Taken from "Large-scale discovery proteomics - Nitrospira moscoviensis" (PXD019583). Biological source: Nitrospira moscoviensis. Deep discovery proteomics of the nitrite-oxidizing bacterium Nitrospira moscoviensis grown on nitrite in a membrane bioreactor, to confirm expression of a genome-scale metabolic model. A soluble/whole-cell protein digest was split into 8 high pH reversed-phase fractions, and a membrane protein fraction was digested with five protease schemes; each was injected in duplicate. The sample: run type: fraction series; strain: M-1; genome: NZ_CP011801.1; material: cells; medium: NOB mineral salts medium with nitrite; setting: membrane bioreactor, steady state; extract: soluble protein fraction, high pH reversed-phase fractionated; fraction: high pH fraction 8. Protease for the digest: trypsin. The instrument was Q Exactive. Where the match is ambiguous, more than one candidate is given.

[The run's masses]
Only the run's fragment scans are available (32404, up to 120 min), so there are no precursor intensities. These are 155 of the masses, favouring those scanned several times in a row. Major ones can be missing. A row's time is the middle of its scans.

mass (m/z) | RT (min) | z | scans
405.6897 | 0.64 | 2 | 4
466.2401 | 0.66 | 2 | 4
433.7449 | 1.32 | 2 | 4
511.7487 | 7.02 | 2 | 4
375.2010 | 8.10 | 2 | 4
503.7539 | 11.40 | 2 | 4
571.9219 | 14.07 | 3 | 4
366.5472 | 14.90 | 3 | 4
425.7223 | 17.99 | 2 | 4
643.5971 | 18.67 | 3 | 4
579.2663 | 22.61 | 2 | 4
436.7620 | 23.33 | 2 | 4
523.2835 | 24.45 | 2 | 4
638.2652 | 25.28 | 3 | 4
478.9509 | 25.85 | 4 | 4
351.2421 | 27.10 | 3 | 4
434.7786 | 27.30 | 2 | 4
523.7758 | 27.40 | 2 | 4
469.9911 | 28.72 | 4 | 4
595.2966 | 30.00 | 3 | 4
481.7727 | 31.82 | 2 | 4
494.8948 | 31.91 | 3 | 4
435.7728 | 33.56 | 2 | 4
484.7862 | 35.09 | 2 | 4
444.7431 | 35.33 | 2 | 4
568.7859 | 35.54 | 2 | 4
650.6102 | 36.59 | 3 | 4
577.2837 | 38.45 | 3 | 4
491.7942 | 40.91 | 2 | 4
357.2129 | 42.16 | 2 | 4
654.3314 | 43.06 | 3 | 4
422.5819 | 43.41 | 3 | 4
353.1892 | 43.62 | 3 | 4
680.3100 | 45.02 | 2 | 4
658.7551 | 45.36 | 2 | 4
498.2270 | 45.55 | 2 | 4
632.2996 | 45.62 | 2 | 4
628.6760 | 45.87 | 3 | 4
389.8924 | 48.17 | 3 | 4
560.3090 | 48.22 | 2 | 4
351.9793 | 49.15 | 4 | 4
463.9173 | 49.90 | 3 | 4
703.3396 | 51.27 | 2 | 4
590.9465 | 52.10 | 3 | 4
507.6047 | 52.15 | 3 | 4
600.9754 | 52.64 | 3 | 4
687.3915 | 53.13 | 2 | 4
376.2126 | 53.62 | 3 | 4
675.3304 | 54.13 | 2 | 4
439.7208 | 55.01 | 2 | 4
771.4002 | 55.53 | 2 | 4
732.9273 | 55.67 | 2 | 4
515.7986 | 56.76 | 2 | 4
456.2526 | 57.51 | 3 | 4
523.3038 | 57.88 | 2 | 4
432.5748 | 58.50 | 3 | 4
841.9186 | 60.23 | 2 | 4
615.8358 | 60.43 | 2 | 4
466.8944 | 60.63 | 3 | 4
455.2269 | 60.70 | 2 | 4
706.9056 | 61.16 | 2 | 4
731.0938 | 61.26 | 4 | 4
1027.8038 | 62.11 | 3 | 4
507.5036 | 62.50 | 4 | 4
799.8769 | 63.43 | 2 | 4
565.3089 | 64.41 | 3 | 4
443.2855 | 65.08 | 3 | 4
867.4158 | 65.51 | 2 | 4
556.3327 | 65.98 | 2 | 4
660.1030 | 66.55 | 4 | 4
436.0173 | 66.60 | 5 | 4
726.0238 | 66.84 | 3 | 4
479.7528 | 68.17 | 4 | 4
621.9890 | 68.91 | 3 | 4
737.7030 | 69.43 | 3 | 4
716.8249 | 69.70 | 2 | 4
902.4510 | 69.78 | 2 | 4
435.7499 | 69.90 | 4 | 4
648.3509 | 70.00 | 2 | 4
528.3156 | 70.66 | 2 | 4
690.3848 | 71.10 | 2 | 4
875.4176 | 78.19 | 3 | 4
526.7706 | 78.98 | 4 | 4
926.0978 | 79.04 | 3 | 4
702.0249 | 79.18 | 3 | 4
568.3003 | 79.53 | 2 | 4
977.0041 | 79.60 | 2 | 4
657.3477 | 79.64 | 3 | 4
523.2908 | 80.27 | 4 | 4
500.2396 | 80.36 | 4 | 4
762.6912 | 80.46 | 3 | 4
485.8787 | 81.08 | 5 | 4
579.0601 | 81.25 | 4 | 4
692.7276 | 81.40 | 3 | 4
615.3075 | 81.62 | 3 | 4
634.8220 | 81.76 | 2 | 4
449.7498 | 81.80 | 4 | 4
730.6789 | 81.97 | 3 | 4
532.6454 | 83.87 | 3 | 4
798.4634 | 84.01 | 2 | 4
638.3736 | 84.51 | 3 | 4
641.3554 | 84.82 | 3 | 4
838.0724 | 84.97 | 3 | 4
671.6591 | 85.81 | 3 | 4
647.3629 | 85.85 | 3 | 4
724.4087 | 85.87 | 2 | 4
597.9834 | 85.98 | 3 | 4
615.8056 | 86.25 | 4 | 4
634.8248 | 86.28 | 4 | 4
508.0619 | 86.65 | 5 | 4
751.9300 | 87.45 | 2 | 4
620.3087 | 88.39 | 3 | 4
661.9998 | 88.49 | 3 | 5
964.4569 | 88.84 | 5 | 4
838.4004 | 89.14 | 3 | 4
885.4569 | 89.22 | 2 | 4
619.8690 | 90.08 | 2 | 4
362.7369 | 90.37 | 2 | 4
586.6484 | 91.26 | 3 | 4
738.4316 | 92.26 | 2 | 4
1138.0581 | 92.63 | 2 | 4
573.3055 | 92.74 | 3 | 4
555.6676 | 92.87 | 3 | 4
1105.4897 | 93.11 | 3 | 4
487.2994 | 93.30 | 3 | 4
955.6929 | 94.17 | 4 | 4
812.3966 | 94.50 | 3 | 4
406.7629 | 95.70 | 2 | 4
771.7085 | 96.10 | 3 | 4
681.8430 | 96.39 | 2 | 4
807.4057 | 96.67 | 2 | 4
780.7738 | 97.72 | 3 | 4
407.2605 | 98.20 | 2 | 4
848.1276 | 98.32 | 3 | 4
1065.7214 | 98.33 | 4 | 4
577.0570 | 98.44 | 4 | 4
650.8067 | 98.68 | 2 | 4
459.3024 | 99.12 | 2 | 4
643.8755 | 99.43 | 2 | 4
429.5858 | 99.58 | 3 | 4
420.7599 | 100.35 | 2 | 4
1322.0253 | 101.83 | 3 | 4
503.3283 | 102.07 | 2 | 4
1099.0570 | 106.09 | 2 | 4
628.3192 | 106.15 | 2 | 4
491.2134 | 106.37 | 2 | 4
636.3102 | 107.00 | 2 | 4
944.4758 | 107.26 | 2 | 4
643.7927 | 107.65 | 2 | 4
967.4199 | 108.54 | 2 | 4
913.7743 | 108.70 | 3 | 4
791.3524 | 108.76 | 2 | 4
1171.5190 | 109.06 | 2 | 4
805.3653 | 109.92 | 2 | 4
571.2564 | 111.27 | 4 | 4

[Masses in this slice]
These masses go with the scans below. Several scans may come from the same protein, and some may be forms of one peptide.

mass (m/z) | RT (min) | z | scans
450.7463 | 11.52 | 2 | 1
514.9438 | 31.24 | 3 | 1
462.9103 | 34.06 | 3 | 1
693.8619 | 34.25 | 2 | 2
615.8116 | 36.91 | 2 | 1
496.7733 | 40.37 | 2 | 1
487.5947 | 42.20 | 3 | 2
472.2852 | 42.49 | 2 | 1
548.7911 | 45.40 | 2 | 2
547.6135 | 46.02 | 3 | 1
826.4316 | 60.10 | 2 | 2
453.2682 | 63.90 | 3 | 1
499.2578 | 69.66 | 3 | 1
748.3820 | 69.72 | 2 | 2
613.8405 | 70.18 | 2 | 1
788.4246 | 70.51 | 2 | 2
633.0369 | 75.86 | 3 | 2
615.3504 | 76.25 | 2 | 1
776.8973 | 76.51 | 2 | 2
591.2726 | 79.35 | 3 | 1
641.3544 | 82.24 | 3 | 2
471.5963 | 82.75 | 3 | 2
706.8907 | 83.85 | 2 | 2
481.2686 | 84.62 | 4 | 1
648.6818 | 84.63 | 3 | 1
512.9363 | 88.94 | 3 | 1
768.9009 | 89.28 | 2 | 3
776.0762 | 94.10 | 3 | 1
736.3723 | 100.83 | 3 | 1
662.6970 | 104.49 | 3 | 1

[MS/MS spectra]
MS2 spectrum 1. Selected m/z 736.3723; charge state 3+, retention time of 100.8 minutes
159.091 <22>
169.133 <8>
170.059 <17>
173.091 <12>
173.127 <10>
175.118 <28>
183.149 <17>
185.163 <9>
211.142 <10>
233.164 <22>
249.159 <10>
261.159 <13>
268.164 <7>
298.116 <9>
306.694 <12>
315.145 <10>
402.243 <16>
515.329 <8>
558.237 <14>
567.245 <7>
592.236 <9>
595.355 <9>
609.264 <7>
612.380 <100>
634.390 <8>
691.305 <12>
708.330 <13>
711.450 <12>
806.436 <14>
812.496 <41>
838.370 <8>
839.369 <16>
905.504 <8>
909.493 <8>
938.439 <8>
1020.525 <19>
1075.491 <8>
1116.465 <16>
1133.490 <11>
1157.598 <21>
Identified fragments: 175.12 is y1 +R | 402.24 is y4 +GGL | 515.33 is y5 +L | 612.38 is y6 +P | 306.69 is y6++ | 711.45 is y7 +V | 812.50 is y8 +T | 609.26 is b5 | 708.33 is b6 +V | 1133.49 is b9 +FYD | 567.25 is b9++ | 595.36 is y6-NH3 | 592.24 is b5-NH3 | 691.31 is b6-NH3 | 838.37 is b7-NH3 | 1116.47 is b9-NH3 | 558.24 is b9-H2O++ | 183.15 is PL-CO internal | 211.14 is PL internal | 268.16 is PLG internal
Interpretation: QDLDHVFYDYVTVPLGGLR
Estimated probability: 99%
From: Putative Esterase, beta-lactamase family (NITMOv2_0634, A0A0K2G814)

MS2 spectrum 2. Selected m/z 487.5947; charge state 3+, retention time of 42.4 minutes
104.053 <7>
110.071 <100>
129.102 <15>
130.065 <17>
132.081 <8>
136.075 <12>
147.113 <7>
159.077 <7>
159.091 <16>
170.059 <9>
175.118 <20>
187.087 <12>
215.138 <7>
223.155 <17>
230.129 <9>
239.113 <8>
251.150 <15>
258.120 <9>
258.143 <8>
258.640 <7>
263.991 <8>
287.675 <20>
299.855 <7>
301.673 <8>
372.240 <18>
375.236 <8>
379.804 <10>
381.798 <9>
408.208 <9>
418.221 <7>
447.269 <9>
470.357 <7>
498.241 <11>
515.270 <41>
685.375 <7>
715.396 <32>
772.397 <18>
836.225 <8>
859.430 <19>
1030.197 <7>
Identified fragments: 175.12 is y1 +R | 418.22 is y3 +GW | 515.27 is y4 +P | 258.14 is y4++ | 685.38 is y6 +GL | 772.40 is y7 +S | 859.43 is y8 +S | 251.15 is b2 +HL | 301.67 is b5++ +LTH | 498.24 is y4-NH3 | 447.27 is b4-H2O | 408.21 is b8-H2O++ | 223.16 is a2 | 215.14 is LT internal | 239.11 is TH internal | 110.07 is imm H | 159.09 is imm W
Interpretation: HLLTHSSGLPGWR
Estimated probability: 99%
From: Putative Esterase, beta-lactamase family (NITMOv2_0634, A0A0K2G814)

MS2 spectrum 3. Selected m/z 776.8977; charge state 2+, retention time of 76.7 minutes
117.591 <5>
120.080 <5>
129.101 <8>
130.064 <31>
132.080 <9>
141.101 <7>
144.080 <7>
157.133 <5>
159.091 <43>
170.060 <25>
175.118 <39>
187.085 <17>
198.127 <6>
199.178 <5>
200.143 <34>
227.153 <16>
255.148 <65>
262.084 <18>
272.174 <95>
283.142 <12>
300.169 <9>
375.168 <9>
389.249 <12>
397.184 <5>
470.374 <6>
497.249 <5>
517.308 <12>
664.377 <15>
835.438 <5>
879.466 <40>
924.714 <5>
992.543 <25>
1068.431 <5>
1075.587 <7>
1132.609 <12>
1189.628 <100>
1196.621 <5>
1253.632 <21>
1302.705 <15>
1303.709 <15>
Identified fragments: 175.12 is y1 +R | 389.25 is y3 +TI | 517.31 is y4 +Q | 664.38 is y5 +F | 879.47 is y7 +TN | 992.54 is y8 +L | 1253.63 is y11 +GGM(ox) | 300.17 is b2 +WL | 1075.59 is y9-CH4SO | 1132.61 is y10-CH4SO | 1189.63 is y11-CH4SO | 1302.71 is y12-CH4SO | 497.25 is b5-CH4SO | 272.17 is a2 | 262.08 is GGM(ox) internal | 375.17 is LGGM(ox) internal | 120.08 is imm F | 159.09 is imm W | 1303.71 is y12-CH4SO iso1
Interpretation: WLGGM(ox)LTNFQTIR
Estimated probability: 99%
From: Small ribosomal subunit protein uS2 (rpsB, A0A0K2GB56)

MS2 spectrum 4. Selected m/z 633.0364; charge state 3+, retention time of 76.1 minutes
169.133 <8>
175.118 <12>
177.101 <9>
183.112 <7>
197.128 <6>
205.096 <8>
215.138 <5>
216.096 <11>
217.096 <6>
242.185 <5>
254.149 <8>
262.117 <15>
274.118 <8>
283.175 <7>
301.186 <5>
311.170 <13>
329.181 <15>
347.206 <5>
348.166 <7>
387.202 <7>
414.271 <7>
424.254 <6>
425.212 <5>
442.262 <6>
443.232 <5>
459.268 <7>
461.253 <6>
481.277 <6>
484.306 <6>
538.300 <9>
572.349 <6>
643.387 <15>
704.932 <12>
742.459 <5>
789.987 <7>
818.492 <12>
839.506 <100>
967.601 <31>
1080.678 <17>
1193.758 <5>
Identified fragments: 175.12 is y1 +R | 459.27 is y4 +ANV | 572.35 is y5 +L | 643.39 is y6 +A | 742.46 is y7 +V | 839.51 is y8 +P | 967.60 is y9 +K | 484.31 is y9++ | 1080.68 is y10 +I | 1193.76 is y11 +L | 704.93 is y14++ +GGT | 789.99 is y16++ +GL | 818.49 is y17++ +G | 262.12 is b3 +GGF | 169.13 is PV-CO internal | 177.10 is GF-CO internal | 197.13 is PV internal | 205.10 is GF internal | 215.14 is TL internal | 216.10 is GGT internal | 242.19 is IK internal | 329.18 is LGGT internal
Interpretation: GGFGGLGGTLIKPVALANVR
Estimated probability: 99%
From: Dihydroorotate dehydrogenase (pyrD, A0A0K2G972)

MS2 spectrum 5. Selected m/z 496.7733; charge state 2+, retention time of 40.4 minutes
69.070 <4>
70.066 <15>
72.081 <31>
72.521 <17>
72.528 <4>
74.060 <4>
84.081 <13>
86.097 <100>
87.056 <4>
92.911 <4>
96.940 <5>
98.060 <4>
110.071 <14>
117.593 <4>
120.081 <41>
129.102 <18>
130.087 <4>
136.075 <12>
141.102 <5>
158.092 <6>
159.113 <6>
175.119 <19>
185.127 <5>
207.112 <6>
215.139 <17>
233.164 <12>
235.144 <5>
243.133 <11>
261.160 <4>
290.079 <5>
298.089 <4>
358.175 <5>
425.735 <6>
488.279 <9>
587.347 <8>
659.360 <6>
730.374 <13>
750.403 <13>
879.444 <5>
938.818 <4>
Identified fragments: 175.12 is y1 +R | 488.28 is y4 +LAE | 587.35 is y5 +V | 750.40 is y6 +Y | 879.44 is y7 +E | 243.13 is b2 +IE | 158.09 is y1-NH3 | 358.18 is y3-NH3 | 215.14 is a2 | 185.13 is LA internal | 72.08 is imm V | 86.10 is imm L/I | 136.08 is imm Y
Interpretation: IEYVLAER
Estimated probability: 99%
From: Putative Esterase, beta-lactamase family (NITMOv2_0634, A0A0K2G814)

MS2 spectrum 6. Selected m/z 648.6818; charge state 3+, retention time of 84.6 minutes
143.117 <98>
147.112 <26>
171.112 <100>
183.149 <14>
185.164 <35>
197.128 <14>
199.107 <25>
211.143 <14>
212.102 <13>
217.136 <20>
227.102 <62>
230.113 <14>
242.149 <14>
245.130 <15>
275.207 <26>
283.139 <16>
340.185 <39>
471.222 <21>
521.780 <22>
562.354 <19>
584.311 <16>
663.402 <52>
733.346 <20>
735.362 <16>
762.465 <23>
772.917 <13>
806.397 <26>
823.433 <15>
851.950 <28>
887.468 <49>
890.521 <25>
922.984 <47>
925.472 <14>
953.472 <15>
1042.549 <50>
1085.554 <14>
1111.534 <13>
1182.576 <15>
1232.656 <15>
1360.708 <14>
Identified fragments: 147.11 is y1 +K | 275.21 is y2 +K | 562.35 is y5 +SSL | 663.40 is y6 +T | 762.47 is y7 +V | 890.52 is y9 +GA | 1360.71 is y13 | 772.92 is y15++ +AL | 823.43 is y16++ +T | 851.95 is y17++ +G | 887.47 is y18++ +A | 922.98 is y19++ +A | 171.11 is b2 +VA | 242.15 is b3 +A | 735.36 is b8 | 806.40 is b9 +A | 953.47 is b10 +F | 1111.53 is b12 +TG | 1182.58 is b13 +A | 143.12 is a2 | 925.47 is a10 | 212.10 is AGT-H2O internal | 230.11 is AGT internal
Interpretation: VAAGTALEAFTGAVTSSLKK with a sodium ion in place of a proton (+21.982 Da) (unlocalised)
Estimated probability: 90%
From: HU, DNA-binding transcriptional regulator, beta subunit (hupB, A0A0K2G735)

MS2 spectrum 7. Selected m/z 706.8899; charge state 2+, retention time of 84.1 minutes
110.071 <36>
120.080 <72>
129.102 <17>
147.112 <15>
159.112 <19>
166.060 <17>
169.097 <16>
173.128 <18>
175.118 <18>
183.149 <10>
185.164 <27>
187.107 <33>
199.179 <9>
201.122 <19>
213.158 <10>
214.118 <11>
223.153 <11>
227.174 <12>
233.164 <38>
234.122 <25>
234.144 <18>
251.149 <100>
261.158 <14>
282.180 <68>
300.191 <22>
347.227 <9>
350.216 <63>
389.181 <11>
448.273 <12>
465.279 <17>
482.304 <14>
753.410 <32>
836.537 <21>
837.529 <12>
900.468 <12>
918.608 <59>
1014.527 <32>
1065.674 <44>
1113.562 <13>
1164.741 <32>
Identified fragments: 147.11 is y1 +K | 234.14 is y2 +S | 347.23 is y3 +I | 448.27 is y4 +T | 753.41 is y7 +GTF | 900.47 is y8 +F | 1014.53 is y9 +N | 187.11 is b2 +VS | 300.19 is b3 +L | 129.10 is y1-H2O | 169.10 is b2-H2O | 282.18 is b3-H2O | 159.11 is a2 | 120.08 is imm F
Interpretation: VSLVNFGTFTISK
Estimated probability: 99%
From: HU, DNA-binding transcriptional regulator, beta subunit (hupB, A0A0K2G735)

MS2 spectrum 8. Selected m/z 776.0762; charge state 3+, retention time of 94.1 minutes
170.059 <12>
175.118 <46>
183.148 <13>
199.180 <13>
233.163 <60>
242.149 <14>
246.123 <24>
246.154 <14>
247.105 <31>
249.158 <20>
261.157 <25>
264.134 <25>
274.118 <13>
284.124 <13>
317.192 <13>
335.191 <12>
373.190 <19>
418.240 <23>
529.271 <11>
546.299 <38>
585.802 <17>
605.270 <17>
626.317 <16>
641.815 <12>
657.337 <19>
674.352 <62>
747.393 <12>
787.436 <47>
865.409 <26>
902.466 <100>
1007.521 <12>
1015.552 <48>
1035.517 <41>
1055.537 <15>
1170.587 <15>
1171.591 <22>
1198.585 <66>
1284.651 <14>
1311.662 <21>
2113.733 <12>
Identified fragments: 175.12 is y1 +R | 246.15 is y2 +A | 317.19 is y3 +A | 418.24 is y4 +T | 546.30 is y5 +Q | 674.35 is y6 +Q | 787.44 is y7 +L | 902.47 is y8 +D | 1015.55 is y9 +I | 261.16 is b2 +FL | 865.41 is b7 | 1035.52 is b9 +GI | 1198.59 is b10 +Y | 1311.66 is b11 +I | 529.27 is y5-NH3 | 657.34 is y6-NH3 | 233.16 is a2 | 1007.52 is a9 | 1170.59 is a10 | 242.15 is LQ internal | 1171.59 is a10 iso1
Interpretation: FLFGERN(deam)GIYIIDLQQTAAR
Estimated probability: 95%
From: Small ribosomal subunit protein uS2 (rpsB, A0A0K2GB56)

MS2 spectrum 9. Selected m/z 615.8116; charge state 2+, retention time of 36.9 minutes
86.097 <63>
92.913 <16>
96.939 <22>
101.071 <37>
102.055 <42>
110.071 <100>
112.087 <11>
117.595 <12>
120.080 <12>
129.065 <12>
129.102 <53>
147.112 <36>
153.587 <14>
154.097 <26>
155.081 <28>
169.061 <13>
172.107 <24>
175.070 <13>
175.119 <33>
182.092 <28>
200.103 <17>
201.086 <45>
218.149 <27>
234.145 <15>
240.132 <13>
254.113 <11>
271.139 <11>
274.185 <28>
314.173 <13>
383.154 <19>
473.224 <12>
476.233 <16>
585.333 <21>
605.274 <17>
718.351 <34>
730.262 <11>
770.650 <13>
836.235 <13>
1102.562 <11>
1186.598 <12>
Identified fragments: 147.11 is y1 +K | 218.15 is y2 +A | 476.23 is y4 +EE | 605.27 is y5 +E | 718.35 is y6 +L | 1102.56 is y10 | 200.10 is b2 +QA | 271.14 is b3 +A | 129.10 is y1-H2O | 182.09 is b2-H2O | 254.11 is b3-NH3 | 383.15 is b4-NH3 | 101.07 is a1 | 172.11 is a2 | 86.10 is imm L/I | 102.06 is imm E
Interpretation: QAAEILEEEAK
Estimated probability: 99%
From: Small ribosomal subunit protein uS2 (rpsB, A0A0K2GB56)

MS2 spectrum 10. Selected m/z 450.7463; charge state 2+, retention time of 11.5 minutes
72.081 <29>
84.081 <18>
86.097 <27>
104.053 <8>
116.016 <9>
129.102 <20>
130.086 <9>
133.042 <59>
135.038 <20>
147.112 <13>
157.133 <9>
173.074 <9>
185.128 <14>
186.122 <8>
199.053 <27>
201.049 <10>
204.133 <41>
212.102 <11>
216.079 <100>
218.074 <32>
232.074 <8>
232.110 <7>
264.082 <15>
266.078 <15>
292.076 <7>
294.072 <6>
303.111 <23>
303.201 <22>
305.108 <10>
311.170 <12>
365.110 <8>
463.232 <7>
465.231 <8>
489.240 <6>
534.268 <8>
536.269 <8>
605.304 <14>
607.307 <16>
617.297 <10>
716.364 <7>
Identified fragments: 489.24 is y4 | 617.30 is y5 +Q | 716.36 is y6 +V | 185.13 is b2 +IA | 157.13 is a2 | 72.08 is imm V | 86.10 is imm L/I
Interpretation: IAVQEANR
Estimated probability: 90%
From: Small ribosomal subunit protein uS2 (rpsB, A0A0K2GB56)

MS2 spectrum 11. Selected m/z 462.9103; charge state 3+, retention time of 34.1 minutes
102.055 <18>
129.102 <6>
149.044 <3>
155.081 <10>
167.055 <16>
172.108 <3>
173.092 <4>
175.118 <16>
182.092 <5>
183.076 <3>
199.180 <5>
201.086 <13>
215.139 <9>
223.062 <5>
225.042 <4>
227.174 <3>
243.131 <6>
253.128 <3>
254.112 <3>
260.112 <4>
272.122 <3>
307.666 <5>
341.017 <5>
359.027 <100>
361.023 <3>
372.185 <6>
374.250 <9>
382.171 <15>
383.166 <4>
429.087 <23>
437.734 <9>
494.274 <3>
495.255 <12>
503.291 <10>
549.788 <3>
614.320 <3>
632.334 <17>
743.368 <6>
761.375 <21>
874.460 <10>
Against scan 9, the neutral mass is about 156.10 Da heavier. Moved by the same mass: scan 9's y2 to 374.25 (y3 here), y4 to 632.33 (y5 here), y5 to 761.38 (y6 here), y6 to 874.46 (y7 here).
Identified fragments: 175.12 is y1 +R | 374.25 is y3 +AK | 503.29 is y4 +E | 632.33 is y5 +E | 761.38 is y6 +E | 874.46 is y7 +L | 437.73 is y7++ | 494.27 is y8++ +I | 614.32 is y5-H2O | 307.67 is y5-H2O++ | 743.37 is y6-H2O | 372.19 is y6-H2O++ | 549.79 is y9-H2O++ | 182.09 is b2-H2O | 183.08 is b2-NH3 | 253.13 is b3-H2O | 254.11 is b3-NH3 | 382.17 is b4-H2O | 495.26 is b5-H2O | 172.11 is a2 | 272.12 is AAE internal | 102.06 is imm E
Interpretation: QAAEILEEEAKR
Estimated probability: 99%
From: Small ribosomal subunit protein uS2 (rpsB, A0A0K2GB56)

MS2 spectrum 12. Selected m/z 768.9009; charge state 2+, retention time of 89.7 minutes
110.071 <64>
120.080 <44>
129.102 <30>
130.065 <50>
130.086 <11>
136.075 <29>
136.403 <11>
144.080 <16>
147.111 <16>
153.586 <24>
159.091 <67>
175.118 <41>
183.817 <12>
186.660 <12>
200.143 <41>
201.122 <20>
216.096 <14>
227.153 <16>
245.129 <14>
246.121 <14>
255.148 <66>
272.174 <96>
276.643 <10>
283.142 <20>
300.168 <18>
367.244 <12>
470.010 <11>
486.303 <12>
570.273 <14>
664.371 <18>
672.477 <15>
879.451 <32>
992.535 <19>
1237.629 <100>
Relative to scan 3, the neutral mass is about 15.99 Da lighter. Recurring here: scan 3's b2, y1, y5, y7 and y8. Moved by the same mass: that scan's y11 to 1237.63.
Identified fragments: 175.12 is y1 +R | 664.37 is y5 | 879.45 is y7 +TN | 992.54 is y8 +L | 1237.63 is y11 +GGM | 300.17 is b2 +WL | 272.17 is a2 | 216.10 is TN internal | 245.13 is ML internal | 120.08 is imm F | 159.09 is imm W
Interpretation: WLGGMLTNFQTIR
Estimated probability: 90%
From: Small ribosomal subunit protein uS2 (rpsB, A0A0K2GB56)

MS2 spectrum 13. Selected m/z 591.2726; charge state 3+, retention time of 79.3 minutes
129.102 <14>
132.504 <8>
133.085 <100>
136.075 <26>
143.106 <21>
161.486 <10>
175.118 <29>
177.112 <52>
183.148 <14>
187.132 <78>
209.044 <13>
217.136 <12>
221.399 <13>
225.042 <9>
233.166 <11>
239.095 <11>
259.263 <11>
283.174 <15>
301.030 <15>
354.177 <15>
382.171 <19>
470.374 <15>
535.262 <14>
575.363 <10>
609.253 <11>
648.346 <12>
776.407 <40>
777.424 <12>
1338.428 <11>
Identified fragments: 175.12 is y1 +R | 535.26 is y4 +C(cam)VT | 648.35 is y5 +L | 776.41 is y7 +GA | 609.25 is b5 | 217.14 is a2
Interpretation: FPGC(cam)FMNAAGALC(cam)VTR
Estimated probability: 90%
From: Dihydroorotate dehydrogenase (pyrD, A0A0K2G972)

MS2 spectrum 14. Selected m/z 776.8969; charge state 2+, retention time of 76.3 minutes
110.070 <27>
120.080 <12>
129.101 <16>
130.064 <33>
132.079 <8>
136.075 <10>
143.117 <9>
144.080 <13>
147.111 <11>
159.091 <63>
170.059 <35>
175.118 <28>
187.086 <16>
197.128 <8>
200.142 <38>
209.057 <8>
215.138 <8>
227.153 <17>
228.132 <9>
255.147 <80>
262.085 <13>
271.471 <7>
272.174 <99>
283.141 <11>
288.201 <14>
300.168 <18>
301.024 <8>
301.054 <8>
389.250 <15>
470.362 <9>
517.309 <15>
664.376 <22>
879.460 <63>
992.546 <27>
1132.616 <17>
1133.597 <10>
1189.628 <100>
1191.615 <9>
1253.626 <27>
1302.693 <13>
The same precursor as scan 3 and at about the same time. Shared peaks include scan 3's b2, y1, y3, y4, y5, y7, y8 and y11.
Identified fragments: 175.12 is y1 +R | 288.20 is y2 +I | 389.25 is y3 +T | 517.31 is y4 +Q | 664.38 is y5 +F | 879.46 is y7 +TN | 992.55 is y8 +L | 1253.63 is y11 +GGM(ox) | 300.17 is b2 +WL | 1189.63 is y11-CH4SO | 272.17 is a2 | 197.13 is LT-H2O internal | 215.14 is LT internal | 228.13 is LGG internal | 262.09 is GGM(ox) internal | 120.08 is imm F | 159.09 is imm W
Interpretation: WLGGM(ox)LTNFQTIR
Estimated probability: 99%
From: Small ribosomal subunit protein uS2 (rpsB, A0A0K2GB56)

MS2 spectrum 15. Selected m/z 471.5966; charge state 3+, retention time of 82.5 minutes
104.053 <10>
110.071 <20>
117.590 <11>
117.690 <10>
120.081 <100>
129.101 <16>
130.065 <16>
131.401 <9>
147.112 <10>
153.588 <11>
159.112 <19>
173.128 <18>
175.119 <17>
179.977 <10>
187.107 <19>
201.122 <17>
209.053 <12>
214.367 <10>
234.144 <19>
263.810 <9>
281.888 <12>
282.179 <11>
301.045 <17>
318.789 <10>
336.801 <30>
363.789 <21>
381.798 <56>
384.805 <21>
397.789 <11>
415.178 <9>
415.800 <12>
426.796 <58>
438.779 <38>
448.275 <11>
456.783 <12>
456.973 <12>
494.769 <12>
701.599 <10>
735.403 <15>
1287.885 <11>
Same neutral mass as scan 7, at another charge, but 2 min earlier. The peaks in common include that scan's b2, y1, y2 and y4.
Identified fragments: 147.11 is y1 +K | 234.14 is y2 +S | 448.28 is y4 +TI | 187.11 is b2 +VS | 129.10 is y1-H2O | 735.40 is y7-H2O | 282.18 is b3-H2O | 159.11 is a2 | 120.08 is imm F
Interpretation: VSLVNFGTFTISK
Estimated probability: 90%
From: HU, DNA-binding transcriptional regulator, beta subunit (hupB, A0A0K2G735)

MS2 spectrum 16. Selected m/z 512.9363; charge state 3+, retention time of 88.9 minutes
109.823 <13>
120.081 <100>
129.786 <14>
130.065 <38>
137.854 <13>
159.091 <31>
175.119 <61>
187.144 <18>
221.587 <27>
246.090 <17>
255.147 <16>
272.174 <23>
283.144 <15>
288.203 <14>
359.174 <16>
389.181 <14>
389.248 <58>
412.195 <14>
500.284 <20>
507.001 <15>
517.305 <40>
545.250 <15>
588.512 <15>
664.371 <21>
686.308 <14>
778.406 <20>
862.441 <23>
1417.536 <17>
Compared with scan 14, the neutral mass is about 15.99 Da lighter. The peaks in common include scan 14's y1, y2, y3, y4 and y5.
Identified fragments: 175.12 is y1 +R | 288.20 is y2 +I | 389.25 is y3 +T | 517.31 is y4 +Q | 664.37 is y5 +F | 778.41 is y6 +N | 545.25 is b5 | 500.28 is y4-NH3 | 862.44 is y7-NH3 | 272.17 is a2 | 246.09 is GGM internal | 359.17 is LGGM internal | 120.08 is imm F | 159.09 is imm W
Interpretation: WLGGMLTNFQTIR
Estimated probability: 99%
From: Small ribosomal subunit protein uS2 (rpsB, A0A0K2GB56)

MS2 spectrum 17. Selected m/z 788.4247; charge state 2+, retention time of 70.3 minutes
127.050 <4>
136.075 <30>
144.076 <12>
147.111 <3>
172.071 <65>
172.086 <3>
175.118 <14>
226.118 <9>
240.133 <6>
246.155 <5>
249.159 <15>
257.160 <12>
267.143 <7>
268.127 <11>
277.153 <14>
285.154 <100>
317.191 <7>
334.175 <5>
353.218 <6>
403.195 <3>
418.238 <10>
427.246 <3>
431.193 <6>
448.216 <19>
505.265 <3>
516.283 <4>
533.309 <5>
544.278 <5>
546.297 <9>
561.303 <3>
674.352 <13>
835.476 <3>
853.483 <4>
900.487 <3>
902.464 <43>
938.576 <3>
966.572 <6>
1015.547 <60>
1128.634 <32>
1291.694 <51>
Relative to scan 8, this peptide measures about 750.37 Da lighter. The peaks in common include scan 8's y1, y2, y3, y4, y5, y6, y8 and y9. Moved by the same mass: scan 8's b10 to 448.22 (b4 here), b11 to 561.30 (b5 here).
Identified fragments: 175.12 is y1 +R | 246.16 is y2 +A | 317.19 is y3 +A | 418.24 is y4 +T | 546.30 is y5 +Q | 674.35 is y6 +Q | 902.46 is y8 +DL | 1015.55 is y9 +I | 1128.63 is y10 +I | 1291.69 is y11 +Y | 172.07 is b2 +NG | 285.15 is b3 +I | 448.22 is b4 +Y | 561.30 is b5 +I | 267.14 is b3-H2O | 268.13 is b3-NH3 | 431.19 is b4-NH3 | 544.28 is b5-NH3 | 144.08 is a2 | 257.16 is a3 | 533.31 is a5 | 249.16 is IY-CO internal | 277.15 is IY internal | 334.18 is GIY internal | 505.27 is YIID internal | 136.08 is imm Y
Interpretation: NGIYIIDLQQTAAR
Estimated probability: 99%
From: Small ribosomal subunit protein uS2 (rpsB, A0A0K2GB56)

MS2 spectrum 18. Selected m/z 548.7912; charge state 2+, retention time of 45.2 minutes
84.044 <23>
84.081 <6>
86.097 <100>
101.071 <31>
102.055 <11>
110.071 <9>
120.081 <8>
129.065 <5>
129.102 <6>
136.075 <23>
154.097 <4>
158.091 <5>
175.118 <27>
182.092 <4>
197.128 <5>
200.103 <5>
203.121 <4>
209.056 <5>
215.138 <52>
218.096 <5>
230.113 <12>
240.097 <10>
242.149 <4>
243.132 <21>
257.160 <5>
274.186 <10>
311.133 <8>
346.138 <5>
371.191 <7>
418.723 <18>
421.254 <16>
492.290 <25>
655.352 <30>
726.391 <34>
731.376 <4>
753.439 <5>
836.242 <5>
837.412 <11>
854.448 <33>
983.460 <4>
Identified fragments: 175.12 is y1 +R | 274.19 is y2 +V | 421.25 is y3 +F | 492.29 is y4 +A | 655.35 is y5 +Y | 726.39 is y6 +A | 854.45 is y7 +Q | 243.13 is b2 +LE | 371.19 is b3 +Q | 158.09 is y1-NH3 | 257.16 is y2-NH3 | 215.14 is a2 | 200.10 is QA internal | 84.04 is imm E-H2O | 86.10 is imm L/I | 101.07 is imm Q | 102.06 is imm E | 120.08 is imm F | 136.08 is imm Y
Interpretation: LEQAYAFVR
Estimated probability: 99%
From: Small ribosomal subunit protein uS2 (rpsB, A0A0K2GB56)

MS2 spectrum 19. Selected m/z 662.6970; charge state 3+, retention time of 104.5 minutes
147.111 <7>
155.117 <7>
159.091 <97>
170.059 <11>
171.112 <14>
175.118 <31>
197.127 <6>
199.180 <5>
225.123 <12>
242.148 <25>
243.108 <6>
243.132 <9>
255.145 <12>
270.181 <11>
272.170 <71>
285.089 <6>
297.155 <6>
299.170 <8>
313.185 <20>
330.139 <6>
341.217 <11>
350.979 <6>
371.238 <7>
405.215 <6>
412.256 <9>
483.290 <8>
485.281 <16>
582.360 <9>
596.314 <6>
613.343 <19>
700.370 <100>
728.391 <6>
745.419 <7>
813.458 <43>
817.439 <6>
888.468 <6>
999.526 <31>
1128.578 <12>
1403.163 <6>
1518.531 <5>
Identified fragments: 175.12 is y1 +R | 272.17 is y2 +P | 371.24 is y3 +V | 485.28 is y4 +N | 613.34 is y5 +Q | 700.37 is y6 +S | 813.46 is y7 +L | 999.53 is y8 +W | 1128.58 is y9 +E | 242.15 is b2 +LQ | 313.19 is b3 +A | 412.26 is b4 +V | 582.36 is b6 +VA | 745.42 is b7 +Y | 255.15 is y2-NH3 | 596.31 is y5-NH3 | 225.12 is b2-NH3 | 728.39 is b7-NH3 | 171.11 is AV internal | 197.13 is VP internal | 243.11 is QN internal | 243.13 is IE internal | 270.18 is AVV internal | 299.17 is QAV internal | 330.14 is SQN internal | 341.22 is AVVA internal | 159.09 is imm W
Interpretation: LQAVVAYIEWLSQNVPR
Estimated probability: 99%
From: Putative Quinol-cytochrome c reductase, cytochrome c subunit (NITMOv2_3959, A0A0K2GHA2)

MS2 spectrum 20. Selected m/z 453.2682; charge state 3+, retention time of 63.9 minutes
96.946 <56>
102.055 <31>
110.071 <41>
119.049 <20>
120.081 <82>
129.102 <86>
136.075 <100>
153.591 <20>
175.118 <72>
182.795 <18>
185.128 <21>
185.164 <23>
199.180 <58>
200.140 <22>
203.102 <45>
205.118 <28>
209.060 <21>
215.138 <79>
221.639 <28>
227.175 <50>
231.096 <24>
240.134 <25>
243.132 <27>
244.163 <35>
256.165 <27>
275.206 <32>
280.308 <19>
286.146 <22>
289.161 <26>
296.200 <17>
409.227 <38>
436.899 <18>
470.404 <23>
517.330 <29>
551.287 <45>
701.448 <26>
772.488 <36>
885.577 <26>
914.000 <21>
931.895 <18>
Identified fragments: 275.21 is y2 +KK | 517.33 is y4 +LE | 701.45 is y6 +AL | 772.49 is y7 +A | 885.58 is y8 +L | 243.13 is b2 +LE | 129.10 is y1-H2O | 215.14 is a2 | 102.06 is imm E
Interpretation: LETELAALLEKK
Estimated probability: 99%
From: Dihydroorotate dehydrogenase (pyrD, A0A0K2G972)

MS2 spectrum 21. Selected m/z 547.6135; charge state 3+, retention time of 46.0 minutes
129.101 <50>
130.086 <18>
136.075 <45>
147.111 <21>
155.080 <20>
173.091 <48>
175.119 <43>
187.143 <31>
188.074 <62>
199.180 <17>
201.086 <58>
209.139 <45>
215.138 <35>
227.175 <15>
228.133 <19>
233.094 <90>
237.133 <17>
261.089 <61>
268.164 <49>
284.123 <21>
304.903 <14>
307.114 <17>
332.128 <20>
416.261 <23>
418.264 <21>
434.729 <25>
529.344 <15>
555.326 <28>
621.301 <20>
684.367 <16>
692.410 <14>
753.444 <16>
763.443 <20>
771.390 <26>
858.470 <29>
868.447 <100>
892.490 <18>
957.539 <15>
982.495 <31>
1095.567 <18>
Identified fragments: 147.11 is y1 +K | 418.26 is y4 +GLT | 555.33 is y5 +H | 684.37 is y6 +E | 771.39 is y7 +S | 868.45 is y8 +P | 434.73 is y8++ | 982.50 is y9 +N | 1095.57 is y10 +L | 261.09 is b2 +ME | 332.13 is b3 +A | 129.10 is y1-H2O | 130.09 is y1-NH3 | 233.09 is a2 | 621.30 is PSEHGL internal
Interpretation: MEATLLNPSEHGLTK
Estimated probability: 99%
From: Small ribosomal subunit protein uS2 (rpsB, A0A0K2GB56)

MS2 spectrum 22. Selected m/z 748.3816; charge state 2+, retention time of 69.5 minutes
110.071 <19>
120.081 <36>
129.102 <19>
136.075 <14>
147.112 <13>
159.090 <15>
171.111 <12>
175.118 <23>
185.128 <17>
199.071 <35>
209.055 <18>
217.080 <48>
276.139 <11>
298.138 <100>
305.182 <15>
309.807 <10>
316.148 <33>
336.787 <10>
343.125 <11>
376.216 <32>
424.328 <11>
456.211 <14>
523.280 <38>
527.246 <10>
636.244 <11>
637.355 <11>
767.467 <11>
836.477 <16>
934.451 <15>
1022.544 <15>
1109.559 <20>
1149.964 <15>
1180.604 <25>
Identified fragments: 147.11 is y1 +K | 305.18 is y3 +GT | 376.22 is y4 +A | 523.28 is y5 +F | 836.48 is y8 +SIL | 1022.54 is y10 +GE | 1109.56 is y11 +S | 1180.60 is y12 +A | 217.08 is b2 +DT | 316.15 is b3 +V | 129.10 is y1-H2O | 199.07 is b2-H2O | 298.14 is b3-H2O | 456.21 is b5-H2O | 171.11 is VA internal | 120.08 is imm F
Interpretation: DTVASGESILFAGTK
Estimated probability: 99%
From: Small ribosomal subunit protein uS2 (rpsB, A0A0K2GB56)

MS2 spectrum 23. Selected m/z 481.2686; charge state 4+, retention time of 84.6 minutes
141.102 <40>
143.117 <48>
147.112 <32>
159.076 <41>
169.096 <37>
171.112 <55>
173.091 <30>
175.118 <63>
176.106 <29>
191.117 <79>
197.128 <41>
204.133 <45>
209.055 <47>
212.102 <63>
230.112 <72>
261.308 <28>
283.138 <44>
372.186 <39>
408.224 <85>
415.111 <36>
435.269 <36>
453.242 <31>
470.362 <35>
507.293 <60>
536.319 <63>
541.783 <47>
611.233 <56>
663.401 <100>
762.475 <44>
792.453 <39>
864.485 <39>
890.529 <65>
Against scan 6, this peptide measures about 21.98 Da lighter. Shared peaks include scan 6's b2, y1, y6, y7 and y9.
Identified fragments: 147.11 is y1 +K | 663.40 is y6 | 762.48 is y7 +V | 890.53 is y9 +GA | 171.11 is b2 +VA | 453.24 is b6-H2O | 143.12 is a2 | 212.10 is AGT-H2O internal | 230.11 is AGT internal
Interpretation: VAAGTALEAFTGAVTSSLKK
Estimated probability: 90%
From: HU, DNA-binding transcriptional regulator, beta subunit (hupB, A0A0K2G735)

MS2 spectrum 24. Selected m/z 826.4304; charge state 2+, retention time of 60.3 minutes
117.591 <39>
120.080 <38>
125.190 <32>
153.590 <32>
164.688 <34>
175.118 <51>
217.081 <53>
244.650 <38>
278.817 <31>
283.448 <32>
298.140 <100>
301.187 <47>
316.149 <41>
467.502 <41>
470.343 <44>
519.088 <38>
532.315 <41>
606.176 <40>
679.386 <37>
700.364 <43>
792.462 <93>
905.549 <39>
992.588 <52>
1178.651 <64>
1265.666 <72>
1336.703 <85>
Against scan 22, the neutral mass is about 156.10 Da heavier. Shared peaks include that scan's b2 and b3. Shifted by that mass: that scan's y4 to 532.32 (y5 here), y5 to 679.39 (y6 here), y8 to 992.59 (y9 here), y10 to 1178.65 (y11 here), y11 to 1265.67 (y12 here).
Identified fragments: 175.12 is y1 +R | 532.32 is y5 | 679.39 is y6 +F | 792.46 is y7 +L | 905.55 is y8 +I | 992.59 is y9 +S | 1178.65 is y11 +GE | 1265.67 is y12 +S | 1336.70 is y13 +A | 217.08 is b2 +DT | 316.15 is b3 +V | 298.14 is b3-H2O | 120.08 is imm F
Interpretation: DTVASGESILFAGTKR
Estimated probability: 99%
From: Small ribosomal subunit protein uS2 (rpsB, A0A0K2GB56)

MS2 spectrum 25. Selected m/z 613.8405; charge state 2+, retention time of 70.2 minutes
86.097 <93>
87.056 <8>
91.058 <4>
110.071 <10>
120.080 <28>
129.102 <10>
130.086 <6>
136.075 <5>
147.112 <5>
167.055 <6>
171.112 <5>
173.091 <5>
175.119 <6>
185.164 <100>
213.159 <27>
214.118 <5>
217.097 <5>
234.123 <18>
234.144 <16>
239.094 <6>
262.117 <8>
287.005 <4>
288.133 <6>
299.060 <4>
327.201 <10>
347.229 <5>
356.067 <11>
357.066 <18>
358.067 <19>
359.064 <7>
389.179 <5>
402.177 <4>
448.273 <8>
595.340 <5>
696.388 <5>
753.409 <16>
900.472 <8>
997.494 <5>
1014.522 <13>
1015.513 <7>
Against scan 7, this peptide measures about 186.10 Da lighter. Recurring here: that scan's y1, y2, y3, y4, y7, y8 and y9.
Identified fragments: 147.11 is y1 +K | 234.14 is y2 +S | 347.23 is y3 +I | 448.27 is y4 +T | 595.34 is y5 +F | 696.39 is y6 +T | 753.41 is y7 +G | 900.47 is y8 +F | 1014.52 is y9 +N | 213.16 is b2 +LV | 327.20 is b3 +N | 129.10 is y1-H2O | 130.09 is y1-NH3 | 997.49 is y9-NH3 | 185.16 is a2 | 214.12 is VN internal | 234.12 is NF-CO internal | 262.12 is NF internal | 86.10 is imm L/I | 87.06 is imm N | 120.08 is imm F
Interpretation: LVNFGTFTISK
Estimated probability: 99%
From: HU, DNA-binding transcriptional regulator, beta subunit (hupB, A0A0K2G735)

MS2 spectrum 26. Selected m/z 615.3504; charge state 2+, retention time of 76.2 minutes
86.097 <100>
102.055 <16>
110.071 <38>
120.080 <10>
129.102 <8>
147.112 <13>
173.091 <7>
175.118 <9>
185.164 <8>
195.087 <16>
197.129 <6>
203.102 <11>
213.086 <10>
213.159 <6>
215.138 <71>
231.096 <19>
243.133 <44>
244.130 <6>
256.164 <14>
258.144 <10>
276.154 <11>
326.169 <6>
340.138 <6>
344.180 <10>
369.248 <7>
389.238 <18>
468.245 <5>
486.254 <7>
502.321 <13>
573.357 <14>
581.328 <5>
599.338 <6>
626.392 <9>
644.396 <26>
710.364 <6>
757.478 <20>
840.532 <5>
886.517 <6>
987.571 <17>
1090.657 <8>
Against scan 20, this peptide measures about 128.10 Da lighter. The peaks in common include scan 20's b2. Moved by the same mass: that scan's y2 to 147.11 (y1 here), y4 to 389.24 (y3 here), y6 to 573.36 (y5 here), y7 to 644.40 (y6 here), y8 to 757.48 (y7 here).
Identified fragments: 147.11 is y1 +K | 276.15 is y2 +E | 389.24 is y3 +L | 502.32 is y4 +L | 573.36 is y5 +A | 644.40 is y6 +A | 757.48 is y7 +L | 886.52 is y8 +E | 987.57 is y9 +T | 243.13 is b2 +LE | 344.18 is b3 +T | 129.10 is y1-H2O | 258.14 is y2-H2O | 326.17 is b3-H2O | 710.36 is b7-H2O | 215.14 is a2 | 203.10 is ET-CO internal | 213.09 is ET-H2O internal | 231.10 is ET internal | 256.16 is LAA internal | 369.25 is LAAL internal | 86.10 is imm L/I | 102.06 is imm E
Interpretation: LETELAALLEK
Estimated probability: 99%
From: Dihydroorotate dehydrogenase (pyrD, A0A0K2G972)

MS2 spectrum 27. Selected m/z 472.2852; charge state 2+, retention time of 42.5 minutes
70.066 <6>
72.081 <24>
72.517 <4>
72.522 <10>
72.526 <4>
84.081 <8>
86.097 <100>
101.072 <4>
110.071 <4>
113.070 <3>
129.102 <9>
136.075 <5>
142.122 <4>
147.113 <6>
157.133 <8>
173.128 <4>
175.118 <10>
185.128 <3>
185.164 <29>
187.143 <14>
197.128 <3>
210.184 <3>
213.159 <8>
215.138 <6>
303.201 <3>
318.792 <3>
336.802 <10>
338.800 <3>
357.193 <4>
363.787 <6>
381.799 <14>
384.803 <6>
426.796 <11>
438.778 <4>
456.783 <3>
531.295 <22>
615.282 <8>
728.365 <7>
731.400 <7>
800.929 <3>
Identified fragments: 147.11 is y1 +K | 303.20 is y3 +GV | 531.30 is y5 +PM | 213.16 is b2 +VI | 129.10 is y1-H2O | 185.16 is a2 | 187.14 is IT-CO internal | 197.13 is VP internal | 215.14 is IT internal | 70.07 is imm P | 72.08 is imm V | 84.08 is imm K-NH3 | 86.10 is imm L/I
Interpretation: VITVPMGVK
Estimated probability: 95%
From: Dihydroorotate dehydrogenase (pyrD, A0A0K2G972)

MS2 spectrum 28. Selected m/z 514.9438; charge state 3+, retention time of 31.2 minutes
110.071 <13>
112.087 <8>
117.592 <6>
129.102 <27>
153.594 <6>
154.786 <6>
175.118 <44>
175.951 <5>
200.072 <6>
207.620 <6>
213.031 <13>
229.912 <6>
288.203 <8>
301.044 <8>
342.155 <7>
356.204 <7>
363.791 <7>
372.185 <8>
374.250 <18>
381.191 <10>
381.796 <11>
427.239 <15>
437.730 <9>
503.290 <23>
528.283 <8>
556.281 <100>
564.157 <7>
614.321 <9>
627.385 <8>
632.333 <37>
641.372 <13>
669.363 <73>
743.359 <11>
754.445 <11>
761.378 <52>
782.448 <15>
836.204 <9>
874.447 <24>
Against scan 11, the neutral mass is about 156.10 Da heavier. Shared peaks include scan 11's y1, y3, y4, y5, y6 and y7++.
Identified fragments: 175.12 is y1 +R | 374.25 is y3 +AK | 503.29 is y4 +E | 632.33 is y5 +E | 761.38 is y6 +E | 381.19 is y6++ | 437.73 is y7++ +L | 356.20 is b3 +RQA | 427.24 is b4 +A | 556.28 is b5 +E | 669.36 is b6 +I | 782.45 is b7 +L | 614.32 is y5-H2O | 743.36 is y6-H2O | 372.19 is y6-H2O++ | 528.28 is a5 | 641.37 is a6 | 112.09 is imm R-NH3
Interpretation: RQAAEILEEEAKR
Estimated probability: 99%
From: Small ribosomal subunit protein uS2 (rpsB, A0A0K2GB56)

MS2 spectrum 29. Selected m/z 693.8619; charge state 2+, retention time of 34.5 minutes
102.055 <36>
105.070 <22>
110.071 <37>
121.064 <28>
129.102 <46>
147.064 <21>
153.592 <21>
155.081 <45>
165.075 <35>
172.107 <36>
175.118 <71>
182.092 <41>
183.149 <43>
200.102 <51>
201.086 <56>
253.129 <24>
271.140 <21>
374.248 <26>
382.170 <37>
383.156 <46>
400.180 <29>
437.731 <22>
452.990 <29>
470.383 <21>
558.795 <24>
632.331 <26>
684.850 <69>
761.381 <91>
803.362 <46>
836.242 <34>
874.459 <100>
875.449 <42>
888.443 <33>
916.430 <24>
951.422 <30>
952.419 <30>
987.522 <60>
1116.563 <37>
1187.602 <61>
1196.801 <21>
The same neutral mass as scan 11, in a different charge state and at about the same time. Shared peaks include that scan's y1, y3, y5, y6, y7 and y7++.
Identified fragments: 175.12 is y1 +R | 374.25 is y3 +AK | 632.33 is y5 +EE | 761.38 is y6 +E | 874.46 is y7 +L | 437.73 is y7++ | 558.80 is y9++ +EI | 200.10 is b2 +QA | 271.14 is b3 +A | 400.18 is b4 +E | 182.09 is b2-H2O | 253.13 is b3-H2O | 382.17 is b4-H2O | 383.16 is b4-NH3 | 172.11 is a2 | 684.85 is precursor-H2O++ | 201.09 is AE internal | 102.06 is imm E
Interpretation: QAAEILEEEAKR
Estimated probability: 99%
From: Small ribosomal subunit protein uS2 (rpsB, A0A0K2GB56)

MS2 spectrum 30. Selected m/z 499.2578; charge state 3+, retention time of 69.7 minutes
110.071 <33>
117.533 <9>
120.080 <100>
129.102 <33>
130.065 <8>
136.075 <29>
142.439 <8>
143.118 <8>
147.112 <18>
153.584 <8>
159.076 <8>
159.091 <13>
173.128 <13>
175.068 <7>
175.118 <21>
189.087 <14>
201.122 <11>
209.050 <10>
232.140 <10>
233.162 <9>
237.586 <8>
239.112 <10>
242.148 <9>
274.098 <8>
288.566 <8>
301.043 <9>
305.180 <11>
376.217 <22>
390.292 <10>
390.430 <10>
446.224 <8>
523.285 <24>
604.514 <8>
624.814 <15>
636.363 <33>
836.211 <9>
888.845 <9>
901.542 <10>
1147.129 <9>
Same neutral mass as scan 22, at another charge and at about the same time. The peaks in common include that scan's y1, y3, y4 and y5.
Identified fragments: 147.11 is y1 +K | 305.18 is y3 +GT | 376.22 is y4 +A | 523.29 is y5 +F | 636.36 is y6 +L | 129.10 is y1-H2O | 189.09 is a2 | 120.08 is imm F
Interpretation: DTVASGESILFAGTK
Estimated probability: 90%
From: Small ribosomal subunit protein uS2 (rpsB, A0A0K2GB56)

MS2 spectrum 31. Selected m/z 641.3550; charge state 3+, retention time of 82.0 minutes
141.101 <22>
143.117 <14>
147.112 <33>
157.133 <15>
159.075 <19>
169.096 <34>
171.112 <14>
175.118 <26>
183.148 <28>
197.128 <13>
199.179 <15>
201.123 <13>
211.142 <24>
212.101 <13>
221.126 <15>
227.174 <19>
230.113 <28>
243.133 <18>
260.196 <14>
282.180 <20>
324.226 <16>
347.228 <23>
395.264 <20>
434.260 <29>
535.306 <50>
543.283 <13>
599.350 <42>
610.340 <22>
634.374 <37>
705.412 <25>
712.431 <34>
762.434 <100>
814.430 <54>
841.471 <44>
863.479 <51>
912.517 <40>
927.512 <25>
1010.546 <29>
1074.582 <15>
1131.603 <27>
Identified fragments: 147.11 is y1 +K | 260.20 is y2 +L | 347.23 is y3 +S | 434.26 is y4 +S | 535.31 is y5 +T | 634.37 is y6 +V | 705.41 is y7 +A | 762.43 is y8 +G | 863.48 is y9 +T | 1010.55 is y10 +F | 599.35 is b7 | 712.43 is b8 +L | 841.47 is b9 +E | 912.52 is b10 +A | 211.14 is b2-NH3 | 282.18 is b3-NH3 | 141.10 is b3-H2O++ | 143.12 is VA-CO internal | 159.08 is GT internal | 171.11 is VA internal | 201.12 is VT internal | 212.10 is AGT-H2O internal | 230.11 is AGT internal | 243.13 is LE internal
Interpretation: KVAAGTALEAFTGAVTSSLK
Estimated probability: 99%
From: HU, DNA-binding transcriptional regulator, beta subunit (hupB, A0A0K2G735)

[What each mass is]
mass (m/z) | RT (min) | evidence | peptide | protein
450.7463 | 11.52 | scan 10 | IAVQEANR | rpsB
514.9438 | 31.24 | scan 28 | RQAAEILEEEAKR | rpsB
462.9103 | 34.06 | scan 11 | QAAEILEEEAKR | rpsB
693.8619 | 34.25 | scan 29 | QAAEILEEEAKR | rpsB
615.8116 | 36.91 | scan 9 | QAAEILEEEAK | rpsB
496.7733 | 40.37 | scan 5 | IEYVLAER | Putative Esterase, beta-lactamase family (A0A0K2G814)
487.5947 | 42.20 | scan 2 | HLLTHSSGLPGWR | Putative Esterase, beta-lactamase family (A0A0K2G814)
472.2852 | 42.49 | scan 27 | VITVPMGVK | pyrD
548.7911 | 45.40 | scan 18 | LEQAYAFVR | rpsB
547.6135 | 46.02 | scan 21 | MEATLLNPSEHGLTK | rpsB
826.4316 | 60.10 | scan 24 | DTVASGESILFAGTKR | rpsB
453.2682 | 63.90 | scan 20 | LETELAALLEKK | pyrD
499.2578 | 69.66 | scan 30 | DTVASGESILFAGTK | rpsB
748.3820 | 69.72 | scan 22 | DTVASGESILFAGTK | rpsB
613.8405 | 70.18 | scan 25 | LVNFGTFTISK | hupB
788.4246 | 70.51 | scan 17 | NGIYIIDLQQTAAR | rpsB
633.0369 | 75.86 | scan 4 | GGFGGLGGTLIKPVALANVR | pyrD
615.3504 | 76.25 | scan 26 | LETELAALLEK | pyrD
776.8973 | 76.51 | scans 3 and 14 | WLGGM(ox)LTNFQTIR | rpsB
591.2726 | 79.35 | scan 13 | FPGC(cam)FMNAAGALC(cam)VTR | pyrD
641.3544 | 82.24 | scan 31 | KVAAGTALEAFTGAVTSSLK | hupB
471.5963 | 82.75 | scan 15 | VSLVNFGTFTISK | hupB
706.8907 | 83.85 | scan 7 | VSLVNFGTFTISK | hupB
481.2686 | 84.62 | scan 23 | VAAGTALEAFTGAVTSSLKK | hupB
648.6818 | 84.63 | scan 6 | VAAGTALEAFTGAVTSSLKK with a sodium ion in place of a proton (+21.982 Da) (unlocalised) | hupB
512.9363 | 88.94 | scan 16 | WLGGMLTNFQTIR | rpsB
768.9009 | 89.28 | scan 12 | WLGGMLTNFQTIR | rpsB
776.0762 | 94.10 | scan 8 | FLFGERN(deam)GIYIIDLQQTAAR | rpsB
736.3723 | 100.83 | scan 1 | QDLDHVFYDYVTVPLGGLR | Putative Esterase, beta-lactamase family (A0A0K2G814)
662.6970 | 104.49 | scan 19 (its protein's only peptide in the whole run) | LQAVVAYIEWLSQNVPR | Putative Quinol-cytochrome c reductase, cytochrome c subunit (A0A0K2GHA2) (rests on one peptide)

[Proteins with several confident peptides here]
- Scans 1, 2 and 5: 3 peptides of Putative Esterase, beta-lactamase family (NITMOv2_0634, A0A0K2G814). These scans cover residues 106-118 and 181-207 of its 383 residues.
- Scans 3, 8, 9, 10, 11, 12, 14, 16, 17, 18, 21, 22, 24, 28, 29 and 30: 11 peptides of Small ribosomal subunit protein uS2 (rpsB, A0A0K2GB56). These scans cover residues 30-86, 96-108, 117-131 and 171-178 of its 257 residues.
- Scans 4, 13, 20, 26 and 27: 5 peptides of Dihydroorotate dehydrogenase (pyrD, A0A0K2G972). These scans cover residues 13-28, 154-162, 212-231 and 283-294 of its 309 residues.
- Scans 6, 7, 15, 23, 25 and 31: 4 peptides of HU, DNA-binding transcriptional regulator, beta subunit (hupB, A0A0K2G735). These scans cover residues 18-38 and 42-54 of its 90 residues.